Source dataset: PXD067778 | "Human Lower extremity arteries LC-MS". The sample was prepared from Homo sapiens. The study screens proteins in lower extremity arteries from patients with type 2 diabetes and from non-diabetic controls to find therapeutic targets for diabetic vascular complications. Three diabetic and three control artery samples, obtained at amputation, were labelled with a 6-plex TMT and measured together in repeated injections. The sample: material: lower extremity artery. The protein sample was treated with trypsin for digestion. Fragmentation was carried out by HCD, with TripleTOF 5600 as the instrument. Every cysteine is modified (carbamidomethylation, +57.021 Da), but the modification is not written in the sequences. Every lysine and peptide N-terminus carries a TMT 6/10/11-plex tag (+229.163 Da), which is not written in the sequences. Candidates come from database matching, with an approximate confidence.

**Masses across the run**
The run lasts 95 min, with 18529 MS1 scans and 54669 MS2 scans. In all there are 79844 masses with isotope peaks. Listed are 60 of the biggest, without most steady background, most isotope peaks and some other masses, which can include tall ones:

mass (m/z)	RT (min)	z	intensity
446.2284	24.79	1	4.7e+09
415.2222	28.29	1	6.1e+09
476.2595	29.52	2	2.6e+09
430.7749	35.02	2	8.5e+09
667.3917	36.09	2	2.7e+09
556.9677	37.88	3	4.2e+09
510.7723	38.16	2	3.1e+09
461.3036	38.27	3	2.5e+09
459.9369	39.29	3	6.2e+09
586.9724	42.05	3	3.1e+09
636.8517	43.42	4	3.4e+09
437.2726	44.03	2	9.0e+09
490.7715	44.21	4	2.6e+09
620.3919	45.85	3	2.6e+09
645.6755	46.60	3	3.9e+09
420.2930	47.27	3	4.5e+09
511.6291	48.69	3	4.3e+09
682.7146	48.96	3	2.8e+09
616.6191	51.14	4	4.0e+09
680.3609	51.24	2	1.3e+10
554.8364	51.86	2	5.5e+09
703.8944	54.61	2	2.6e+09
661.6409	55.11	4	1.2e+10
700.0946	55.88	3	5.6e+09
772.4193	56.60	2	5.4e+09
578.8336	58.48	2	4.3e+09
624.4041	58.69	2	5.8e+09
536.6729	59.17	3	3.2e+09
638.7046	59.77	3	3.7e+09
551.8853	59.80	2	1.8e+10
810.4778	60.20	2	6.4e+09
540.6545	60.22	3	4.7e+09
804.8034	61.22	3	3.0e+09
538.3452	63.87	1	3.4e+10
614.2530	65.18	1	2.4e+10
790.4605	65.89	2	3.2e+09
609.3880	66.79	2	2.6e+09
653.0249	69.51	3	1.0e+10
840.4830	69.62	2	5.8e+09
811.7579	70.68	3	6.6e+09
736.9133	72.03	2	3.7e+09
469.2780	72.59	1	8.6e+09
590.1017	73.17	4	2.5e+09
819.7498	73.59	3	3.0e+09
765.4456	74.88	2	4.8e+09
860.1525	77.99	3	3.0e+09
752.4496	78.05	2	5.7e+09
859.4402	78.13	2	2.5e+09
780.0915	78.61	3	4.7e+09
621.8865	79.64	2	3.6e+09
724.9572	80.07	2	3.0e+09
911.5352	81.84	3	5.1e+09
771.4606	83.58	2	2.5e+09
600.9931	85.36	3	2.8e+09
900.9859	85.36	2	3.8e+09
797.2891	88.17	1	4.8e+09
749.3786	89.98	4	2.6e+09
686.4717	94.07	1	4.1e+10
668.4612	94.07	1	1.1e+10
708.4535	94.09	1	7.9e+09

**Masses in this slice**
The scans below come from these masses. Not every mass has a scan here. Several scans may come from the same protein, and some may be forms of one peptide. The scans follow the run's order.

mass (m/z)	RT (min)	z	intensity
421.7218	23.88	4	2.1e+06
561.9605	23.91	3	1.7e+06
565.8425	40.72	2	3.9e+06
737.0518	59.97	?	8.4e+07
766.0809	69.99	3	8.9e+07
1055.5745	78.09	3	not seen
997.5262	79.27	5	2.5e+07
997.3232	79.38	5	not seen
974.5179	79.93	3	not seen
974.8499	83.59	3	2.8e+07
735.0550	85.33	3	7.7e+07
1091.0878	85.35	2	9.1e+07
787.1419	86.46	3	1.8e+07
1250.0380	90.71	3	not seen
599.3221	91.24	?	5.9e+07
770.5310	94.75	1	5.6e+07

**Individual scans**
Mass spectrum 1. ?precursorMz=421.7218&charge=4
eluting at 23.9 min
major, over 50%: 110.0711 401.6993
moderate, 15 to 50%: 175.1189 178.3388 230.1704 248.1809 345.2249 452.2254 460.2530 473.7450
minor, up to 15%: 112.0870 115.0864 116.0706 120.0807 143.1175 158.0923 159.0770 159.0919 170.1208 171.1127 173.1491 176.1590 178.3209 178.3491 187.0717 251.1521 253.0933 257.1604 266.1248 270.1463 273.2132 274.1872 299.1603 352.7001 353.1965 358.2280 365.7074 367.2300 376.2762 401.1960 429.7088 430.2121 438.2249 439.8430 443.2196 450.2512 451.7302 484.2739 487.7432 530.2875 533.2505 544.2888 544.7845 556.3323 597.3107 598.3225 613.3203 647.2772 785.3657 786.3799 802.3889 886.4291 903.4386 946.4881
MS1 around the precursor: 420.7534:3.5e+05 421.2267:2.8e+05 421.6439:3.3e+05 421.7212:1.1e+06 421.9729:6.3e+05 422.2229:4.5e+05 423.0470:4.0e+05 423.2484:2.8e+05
Assignment: DREGDTALHDAVR (confident, 99%)
Source protein: Ankyrin repeat domain-containing protein 2 (ANKRD2, Q9GZV1)
Fragment annotation:
110.0711 → Imm-H
401.6993 → b5(2+)
175.1189 → y1
460.2530 → y4
230.1704 → cleaved tag
452.2254 → b6(2+)
345.2249 → y3
487.7432 → b7(2+)
443.2196 → y4-17
158.0923 → y1-17
597.3107 → y5
253.0933 → HD internal
299.1603 → y5(2+)
802.3889 → b5
257.1604 → y2-17
187.0717 → EG internal
112.0870 → Imm-R-17
903.4386 → b6
484.2739 → b2-17
613.3203 → b3-17
544.2888 → b8(2+)
785.3657 → b5-17
251.1521 → b2(2+)
274.1872 → y2
171.1127 → AV internal
143.1175 → AV-28 internal
159.0770 → EG-28 internal

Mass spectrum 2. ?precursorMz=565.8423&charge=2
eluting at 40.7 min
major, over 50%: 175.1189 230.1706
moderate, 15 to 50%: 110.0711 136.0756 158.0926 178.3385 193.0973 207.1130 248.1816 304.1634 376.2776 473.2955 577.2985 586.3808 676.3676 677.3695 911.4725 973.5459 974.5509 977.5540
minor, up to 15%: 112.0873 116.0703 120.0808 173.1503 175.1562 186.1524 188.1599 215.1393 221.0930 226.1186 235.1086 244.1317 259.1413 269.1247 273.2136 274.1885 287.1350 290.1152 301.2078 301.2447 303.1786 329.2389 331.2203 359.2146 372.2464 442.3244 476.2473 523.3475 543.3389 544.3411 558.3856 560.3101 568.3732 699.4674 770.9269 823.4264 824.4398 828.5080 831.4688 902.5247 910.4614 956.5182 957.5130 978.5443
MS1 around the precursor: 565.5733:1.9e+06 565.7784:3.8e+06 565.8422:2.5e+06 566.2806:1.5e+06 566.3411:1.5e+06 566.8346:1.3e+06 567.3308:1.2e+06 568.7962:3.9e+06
Assignment: ATALIEQR (confident, 98%)
Source protein: Ankyrin repeat domain-containing protein 2 (ANKRD2, Q9GZV1)
Fragment annotation:
230.1706 → cleaved tag
175.1189 → y1
586.3808 → b4
473.2955 → b3
158.0926 → y1-17
699.4674 → b5
273.2136 → a1
301.2078 → b1
303.1786 → y2
828.5080 → b6
112.0873 → Imm-R-17
568.3732 → b4-18
558.3856 → a4

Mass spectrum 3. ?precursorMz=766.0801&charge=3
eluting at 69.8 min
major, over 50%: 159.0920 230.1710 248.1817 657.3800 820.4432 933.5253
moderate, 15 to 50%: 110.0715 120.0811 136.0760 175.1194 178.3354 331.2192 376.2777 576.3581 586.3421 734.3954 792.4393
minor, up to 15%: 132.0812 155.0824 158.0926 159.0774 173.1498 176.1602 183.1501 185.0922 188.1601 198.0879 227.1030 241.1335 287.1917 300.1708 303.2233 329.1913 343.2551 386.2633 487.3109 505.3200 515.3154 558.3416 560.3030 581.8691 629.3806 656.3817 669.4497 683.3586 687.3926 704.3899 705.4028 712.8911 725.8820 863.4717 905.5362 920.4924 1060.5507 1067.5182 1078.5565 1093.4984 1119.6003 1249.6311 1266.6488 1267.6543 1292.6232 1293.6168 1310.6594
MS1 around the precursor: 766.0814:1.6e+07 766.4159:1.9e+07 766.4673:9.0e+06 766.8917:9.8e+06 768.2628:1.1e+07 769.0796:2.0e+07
Assignment: TPSAAYLWVGTGASEAEK (confident, 99%)
Source protein: Gelsolin (GSN, P06396)
Fragment annotation:
230.1710 → cleaved tag
159.0920 → Imm-W
820.4432 → b6
657.3800 → b5
933.5253 → b7
376.2777 → y1
136.0760 → Imm-Y
792.4393 → y5
586.3421 → b4
576.3581 → y3
331.2192 → b1
505.3200 → y2
1078.5565 → y9
920.4924 → y7
863.4717 → y6
705.4028 → y4
629.3806 → a5
487.3109 → a3
1119.6003 → b8
303.2233 → a1
905.5362 → a7
185.0922 → PS internal
1060.5507 → y9-18
159.0774 → SA internal
687.3926 → y4-18
558.3416 → y3-18
300.1708 → LW internal

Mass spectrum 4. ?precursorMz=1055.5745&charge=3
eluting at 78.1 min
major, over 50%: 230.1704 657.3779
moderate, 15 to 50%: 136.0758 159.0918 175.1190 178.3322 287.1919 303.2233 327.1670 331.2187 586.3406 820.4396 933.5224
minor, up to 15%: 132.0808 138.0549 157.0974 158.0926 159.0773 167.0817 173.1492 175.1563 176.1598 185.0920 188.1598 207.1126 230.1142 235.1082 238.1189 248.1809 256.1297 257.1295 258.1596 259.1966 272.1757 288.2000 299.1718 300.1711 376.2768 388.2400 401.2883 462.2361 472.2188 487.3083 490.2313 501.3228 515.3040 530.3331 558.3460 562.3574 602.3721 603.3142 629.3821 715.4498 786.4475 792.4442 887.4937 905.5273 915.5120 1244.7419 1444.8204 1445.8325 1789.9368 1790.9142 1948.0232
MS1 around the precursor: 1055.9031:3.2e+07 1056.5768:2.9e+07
Relative to scan 3, the neutral mass is about 868.48 Da heavier. Recurring here: that scan's b1, b4, b5, b6 and b7. Moved by the same mass: scan 3's y1 to 1244.7419 (y9 here), y3 to 1444.8204 (y11 here).
Assignment: TPSAAYLWVGTGASEAEKTGAQELLR (confident, 99%)
Source protein: Gelsolin (GSN, P06396)
Fragment annotation:
230.1704 → cleaved tag
657.3779 → b5
159.0918 → Imm-W
820.4396 → b6
331.2187 → b1
303.2233 → a1
136.0758 → Imm-Y
586.3406 → b4
933.5224 → b7
175.1190 → y1
327.1670 → PSAA internal
256.1297 → PSA internal
238.1189 → PSA-18 internal
558.3460 → a4
792.4442 → a6
629.3821 → a5
401.2883 → y3
490.2313 → PSAAY internal
515.3040 → b3
167.0817 → PS-18 internal
786.4475 → y7
887.4937 → y8
185.0920 → PS internal
487.3083 → a3
300.1711 → LW internal
905.5273 → a7
603.3142 → PSAAYL internal
288.2000 → y2
230.1142 → SAA internal
235.1082 → AY internal
1244.7419 → y9
157.0974 → VG internal
1445.8325 → y11 M+1
272.1757 → LW-28 internal
530.3331 → y4
158.0926 → y1-17
1444.8204 → y11
915.5120 → b7-18
207.1126 → AY-28 internal
159.0773 → SA internal

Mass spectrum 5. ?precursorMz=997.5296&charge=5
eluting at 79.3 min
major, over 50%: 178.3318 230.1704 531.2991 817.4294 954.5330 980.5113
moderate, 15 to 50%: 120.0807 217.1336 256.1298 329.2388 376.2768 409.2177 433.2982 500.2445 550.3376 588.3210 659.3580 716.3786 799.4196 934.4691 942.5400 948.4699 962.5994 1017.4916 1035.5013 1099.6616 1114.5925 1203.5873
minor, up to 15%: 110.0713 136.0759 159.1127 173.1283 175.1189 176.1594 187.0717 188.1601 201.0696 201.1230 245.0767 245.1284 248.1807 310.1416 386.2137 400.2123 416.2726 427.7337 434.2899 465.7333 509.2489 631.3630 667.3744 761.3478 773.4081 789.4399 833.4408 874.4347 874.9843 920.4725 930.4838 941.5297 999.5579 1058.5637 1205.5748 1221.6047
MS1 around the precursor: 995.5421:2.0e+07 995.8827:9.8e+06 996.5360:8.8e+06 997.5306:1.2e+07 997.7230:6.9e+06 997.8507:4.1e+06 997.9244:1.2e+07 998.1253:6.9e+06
Assignment: VSN[Deamidated]GAGTMSVSLVADENPFAQGALKSEDCFILDHGKDGK selected as M+1 (probable, 90%)
Source protein: Gelsolin (GSN, P06396)
Fragment annotation:
230.1704 → cleaved tag
531.2991 → b3
817.4294 → b7
433.2982 → y2
799.4196 → b7-18
1017.4916 → b9-18
716.3786 → b6
948.4699 → b8
550.3376 → y6(2+)
659.3580 → b5
1099.6616 → y6
1203.5873 → b11-18
1035.5013 → b9
588.3210 → b4
217.1336 → PF-28 internal
329.2388 → b1
120.0807 → Imm-F
376.2768 → y1
962.5994 → y5
110.0713 → Imm-H
416.2726 → b2
245.1284 → PF internal
201.1230 → SL internal
667.3744 → DHGK internal
173.1283 → SL-28 internal
1221.6047 → b11
920.4725 → a8
245.0767 → DE internal
187.0717 → AD internal
631.3630 → a5

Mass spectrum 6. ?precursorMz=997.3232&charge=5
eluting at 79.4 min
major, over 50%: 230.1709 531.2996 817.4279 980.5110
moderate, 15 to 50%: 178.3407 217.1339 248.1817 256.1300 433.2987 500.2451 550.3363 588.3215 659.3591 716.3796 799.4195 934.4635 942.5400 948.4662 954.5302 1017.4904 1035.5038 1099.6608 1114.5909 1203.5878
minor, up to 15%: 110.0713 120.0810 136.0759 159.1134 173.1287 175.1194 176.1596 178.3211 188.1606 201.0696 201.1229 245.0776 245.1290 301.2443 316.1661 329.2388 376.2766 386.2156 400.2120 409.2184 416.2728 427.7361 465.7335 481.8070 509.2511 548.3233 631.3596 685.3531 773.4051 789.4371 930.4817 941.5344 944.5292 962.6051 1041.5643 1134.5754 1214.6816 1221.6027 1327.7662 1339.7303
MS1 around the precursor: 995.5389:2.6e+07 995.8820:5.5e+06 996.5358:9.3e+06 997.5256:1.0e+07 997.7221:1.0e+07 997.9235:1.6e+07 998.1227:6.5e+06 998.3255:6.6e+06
Assignment: VSN[Deamidated]GAGTMSVSLVADENPFAQGALKSEDCFILDHGKDGK (probable, 90%)
Source protein: Gelsolin (GSN, P06396)
Fragment annotation:
230.1709 → cleaved tag
531.2996 → b3
817.4279 → b7
433.2987 → y2
716.3796 → b6
550.3363 → y6(2+)
1017.4904 → b9-18
799.4195 → b7-18
1203.5878 → b11-18
659.3591 → b5
588.3215 → b4
948.4662 → b8
1035.5038 → b9
1099.6608 → y6
217.1339 → PF-28 internal
329.2388 → b1
962.6051 → y5
120.0810 → Imm-F
110.0713 → Imm-H
173.1287 → SL-28 internal
201.1229 → SL internal
376.2766 → y1
245.1290 → PF internal
1221.6027 → b11
416.2728 → b2
245.0776 → DE internal
789.4371 → a7
548.3233 → y3
1214.6816 → y7
301.2443 → a1
481.8070 → y5(2+)
1327.7662 → y8
1134.5754 → b10
316.1661 → PFA internal
631.3596 → a5

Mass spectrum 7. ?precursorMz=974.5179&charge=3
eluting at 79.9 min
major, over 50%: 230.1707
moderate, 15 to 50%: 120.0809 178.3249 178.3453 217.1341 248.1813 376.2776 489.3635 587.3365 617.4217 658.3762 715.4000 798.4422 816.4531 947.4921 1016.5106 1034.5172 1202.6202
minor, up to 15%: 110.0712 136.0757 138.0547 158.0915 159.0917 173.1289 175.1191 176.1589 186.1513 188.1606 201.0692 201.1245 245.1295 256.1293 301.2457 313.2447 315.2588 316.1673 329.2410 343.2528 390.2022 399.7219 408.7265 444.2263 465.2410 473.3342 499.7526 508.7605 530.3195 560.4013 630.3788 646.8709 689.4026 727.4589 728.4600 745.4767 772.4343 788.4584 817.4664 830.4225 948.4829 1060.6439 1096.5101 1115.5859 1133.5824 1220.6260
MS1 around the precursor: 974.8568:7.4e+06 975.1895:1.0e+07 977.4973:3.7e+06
Assignment: VSNGAGTMSVSLVADENPFAQGALK (confident, 99%)
Source protein: Gelsolin (GSN, P06396)
Fragment annotation:
230.1707 → cleaved tag
376.2776 → y1
816.4531 → b7
617.4217 → y4
658.3762 → b5
489.3635 → y2
1016.5106 → b9-18
120.0809 → Imm-F
715.4000 → b6
947.4921 → b8
217.1341 → PF-28 internal
587.3365 → b4
1034.5172 → b9
798.4422 → b7-18
1202.6202 → b11-18
329.2410 → b1
1060.6439 → y8
745.4767 → y5
245.1295 → PF internal
1220.6260 → b11
728.4600 → y5-17
201.1245 → SL internal
444.2263 → PFAQ internal
1115.5859 → b10-18
530.3195 → b3
173.1289 → SL-28 internal
1133.5824 → b10
630.3788 → a5
560.4013 → y3
301.2457 → a1
316.1673 → PFA internal

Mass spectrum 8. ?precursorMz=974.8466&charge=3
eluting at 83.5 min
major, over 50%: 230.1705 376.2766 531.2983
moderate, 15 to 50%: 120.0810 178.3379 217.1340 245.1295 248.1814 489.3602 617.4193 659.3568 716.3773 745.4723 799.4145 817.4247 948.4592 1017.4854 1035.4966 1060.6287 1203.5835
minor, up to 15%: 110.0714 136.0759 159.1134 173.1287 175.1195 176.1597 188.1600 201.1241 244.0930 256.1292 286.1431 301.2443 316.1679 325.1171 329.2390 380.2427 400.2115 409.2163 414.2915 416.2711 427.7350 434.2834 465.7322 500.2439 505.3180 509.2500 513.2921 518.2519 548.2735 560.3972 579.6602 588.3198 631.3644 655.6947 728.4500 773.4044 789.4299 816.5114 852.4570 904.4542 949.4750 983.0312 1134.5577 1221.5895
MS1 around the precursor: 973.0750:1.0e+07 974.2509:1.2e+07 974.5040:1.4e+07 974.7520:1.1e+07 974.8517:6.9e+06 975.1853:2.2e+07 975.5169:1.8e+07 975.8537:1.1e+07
Against scan 7, this peptide measures about 0.99 Da heavier. Shared peaks include that scan's b1, y1, y2, y3, y4, y5 and y8. Shifted by that mass: scan 7's b3 to 531.2983, b4 to 588.3198, b5 to 659.3568, b6 to 716.3773, b7 to 817.4247.
Assignment: VSN[Deamidated]GAGTMSVSLVADENPFAQGALK (confident, 99%)
Source protein: Gelsolin (GSN, P06396)
Fragment annotation:
230.1705 → cleaved tag
531.2983 → b3
376.2766 → y1
617.4193 → y4
817.4247 → b7
1017.4854 → b9-18
489.3602 → y2
799.4145 → b7-18
1203.5835 → b11-18
948.4592 → b8
217.1340 → PF-28 internal
716.3773 → b6
1035.4966 → b9
1060.6287 → y8
120.0810 → Imm-F
745.4723 → y5
659.3568 → b5
245.1295 → PF internal
416.2711 → b2
329.2390 → b1
816.5114 → y6
588.3198 → b4
728.4500 → y5-17
789.4299 → a7
1221.5895 → b11
513.2921 → b3-18
560.3972 → y3
1134.5577 → b10
631.3644 → a5
173.1287 → SL-28 internal
201.1241 → SL internal
316.1679 → PFA internal
301.2443 → a1
244.0930 → EN internal

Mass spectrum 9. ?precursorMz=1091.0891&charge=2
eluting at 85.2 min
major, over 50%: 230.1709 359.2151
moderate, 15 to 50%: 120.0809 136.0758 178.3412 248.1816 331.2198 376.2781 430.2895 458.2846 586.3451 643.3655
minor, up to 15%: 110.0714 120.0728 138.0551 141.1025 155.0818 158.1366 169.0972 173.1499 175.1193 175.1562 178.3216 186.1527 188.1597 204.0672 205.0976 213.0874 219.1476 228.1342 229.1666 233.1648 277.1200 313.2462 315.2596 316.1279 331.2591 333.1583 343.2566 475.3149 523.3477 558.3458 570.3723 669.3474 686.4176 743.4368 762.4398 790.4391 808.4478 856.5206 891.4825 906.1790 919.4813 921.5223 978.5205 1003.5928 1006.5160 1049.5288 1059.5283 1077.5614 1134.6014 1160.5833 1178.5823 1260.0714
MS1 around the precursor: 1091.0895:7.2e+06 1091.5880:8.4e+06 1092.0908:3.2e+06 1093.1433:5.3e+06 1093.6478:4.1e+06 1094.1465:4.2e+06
Assignment: EVQGFESATFLGYFK (confident, 99%)
Source protein: Gelsolin (GSN, P06396)
Fragment annotation:
230.1709 → cleaved tag
359.2151 → b1
331.2198 → a1
376.2781 → y1
458.2846 → b2
586.3451 → b3
643.3655 → b4
430.2895 → a2
120.0809 → Imm-F
136.0758 → Imm-Y
523.3477 → y2
743.4368 → y4
762.4398 → a5
919.4813 → b6
790.4391 → b5
1006.5160 → b7
1077.5614 → b8
891.4825 → a6
686.4176 → y3
1003.5928 → y6
856.5206 → y5
558.3458 → a3
1160.5833 → b9-18
1178.5823 → b9
333.1583 → QGF internal
978.5205 → a7
1059.5283 → b8-18
277.1200 → FE internal
228.1342 → VQ internal
205.0976 → GF internal

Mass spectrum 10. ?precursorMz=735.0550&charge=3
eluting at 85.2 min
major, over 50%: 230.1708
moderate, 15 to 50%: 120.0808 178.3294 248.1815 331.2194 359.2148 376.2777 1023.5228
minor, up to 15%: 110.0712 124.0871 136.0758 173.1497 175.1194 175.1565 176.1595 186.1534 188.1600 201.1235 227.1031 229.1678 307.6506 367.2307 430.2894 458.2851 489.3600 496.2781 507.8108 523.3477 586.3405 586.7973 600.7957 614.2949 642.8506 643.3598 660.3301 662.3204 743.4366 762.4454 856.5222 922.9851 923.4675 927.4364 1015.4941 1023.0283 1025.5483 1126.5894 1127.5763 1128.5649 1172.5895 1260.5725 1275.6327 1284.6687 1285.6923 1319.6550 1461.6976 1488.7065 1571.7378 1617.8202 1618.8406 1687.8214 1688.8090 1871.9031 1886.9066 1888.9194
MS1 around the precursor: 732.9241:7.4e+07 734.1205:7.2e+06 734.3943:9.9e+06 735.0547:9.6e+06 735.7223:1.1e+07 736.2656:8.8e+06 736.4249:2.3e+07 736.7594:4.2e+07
Assignment: unassigned

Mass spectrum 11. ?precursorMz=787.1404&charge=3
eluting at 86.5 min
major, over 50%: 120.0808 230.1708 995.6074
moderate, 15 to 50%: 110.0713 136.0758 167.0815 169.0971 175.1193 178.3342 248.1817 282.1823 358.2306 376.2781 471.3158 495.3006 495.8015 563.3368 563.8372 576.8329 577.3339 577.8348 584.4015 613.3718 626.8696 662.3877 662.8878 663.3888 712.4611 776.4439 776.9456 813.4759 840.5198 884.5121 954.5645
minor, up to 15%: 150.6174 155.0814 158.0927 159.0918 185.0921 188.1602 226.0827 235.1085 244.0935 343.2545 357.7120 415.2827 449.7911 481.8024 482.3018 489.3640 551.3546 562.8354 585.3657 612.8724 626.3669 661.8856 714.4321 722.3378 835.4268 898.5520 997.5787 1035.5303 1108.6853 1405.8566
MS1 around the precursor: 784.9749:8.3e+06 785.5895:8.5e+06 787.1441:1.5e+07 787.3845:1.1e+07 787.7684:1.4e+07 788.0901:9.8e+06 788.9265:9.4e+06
Assignment: QIIQQNPSLLPALLQQIGR (confident, 99%)
Source protein: UV excision repair protein RAD23 homolog B (RAD23B, P54727)
Fragment annotation:
230.1708 → cleaved tag
995.6074 → y9
471.3158 → b2
584.4015 → b3
712.4611 → b4
358.2306 → b1
175.1193 → y1
954.5645 → b6
840.5198 → b5
282.1823 → LPA internal
714.4321 → y6
1108.6853 → y10
898.5520 → y8
158.0927 → y1-17
1405.8566 → y13

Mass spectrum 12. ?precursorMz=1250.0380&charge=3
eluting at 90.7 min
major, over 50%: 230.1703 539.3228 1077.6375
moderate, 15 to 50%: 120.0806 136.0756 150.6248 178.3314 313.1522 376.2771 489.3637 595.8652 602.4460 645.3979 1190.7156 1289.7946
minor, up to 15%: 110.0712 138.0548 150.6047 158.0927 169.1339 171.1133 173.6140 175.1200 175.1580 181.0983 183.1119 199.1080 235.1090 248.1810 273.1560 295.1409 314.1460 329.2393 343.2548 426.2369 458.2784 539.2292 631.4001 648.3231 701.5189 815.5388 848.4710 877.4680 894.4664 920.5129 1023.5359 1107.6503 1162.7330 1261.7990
Assignment: VEKFDLVPVPTNLYGDFFTGDAYVILK (probable, 90%)
Source protein: Gelsolin (GSN, P06396)
Fragment annotation:
539.3228 → b5(2+)
230.1703 → cleaved tag
1077.6375 → b5
376.2771 → y1
645.3979 → b7(2+)
489.3637 → y2
120.0806 → Imm-F
1190.7156 → b6
313.1522 → PTN internal
595.8652 → b6(2+)
1289.7946 → b7
602.4460 → y3
136.0756 → Imm-Y
295.1409 → PTN-18 internal
815.5388 → b3
426.2369 → PTNL internal
329.2393 → b1
1162.7330 → a6
1261.7990 → a7
701.5189 → y4
181.0983 → PT-18 internal
199.1080 → PT internal
1107.6503 → y8
171.1133 → PT-28 internal
235.1090 → AY internal
458.2784 → b2

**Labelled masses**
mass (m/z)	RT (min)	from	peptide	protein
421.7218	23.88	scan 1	DREGDTALHDAVR	ANKRD2
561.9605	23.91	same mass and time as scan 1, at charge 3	DREGDTALHDAVR	ANKRD2
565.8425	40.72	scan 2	ATALIEQR	ANKRD2
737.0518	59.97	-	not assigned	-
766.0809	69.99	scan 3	TPSAAYLWVGTGASEAEK	GSN
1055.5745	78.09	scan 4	TPSAAYLWVGTGASEAEKTGAQELLR	GSN
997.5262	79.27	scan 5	VSN[Deamidated]GAGTMSVSLVADENPFAQGALKSEDCFILDHGKDGK selected as M+1	GSN
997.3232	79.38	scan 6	VSN[Deamidated]GAGTMSVSLVADENPFAQGALKSEDCFILDHGKDGK	GSN
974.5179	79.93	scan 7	VSNGAGTMSVSLVADENPFAQGALK	GSN
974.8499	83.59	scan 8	VSN[Deamidated]GAGTMSVSLVADENPFAQGALK	GSN
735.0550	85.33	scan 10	not assigned	-
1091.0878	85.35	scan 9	EVQGFESATFLGYFK	GSN
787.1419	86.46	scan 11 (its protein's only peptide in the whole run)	QIIQQNPSLLPALLQQIGR	RAD23B (rests on one peptide)
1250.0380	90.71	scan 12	VEKFDLVPVPTNLYGDFFTGDAYVILK	GSN
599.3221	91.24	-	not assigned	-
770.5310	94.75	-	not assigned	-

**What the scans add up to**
- Scans 1 and 2: 2 peptides of Ankyrin repeat domain-containing protein 2 (ANKRD2, Q9GZV1). These scans cover residues 41-48 and 277-289 of its 360 residues.
- Scans 3, 4, 5, 6, 7, 8, 9 and 12: 6 peptides of Gelsolin (GSN, P06396). These scans cover residues 73-99, 148-162, 303-341 and 598-623 of its 782 residues.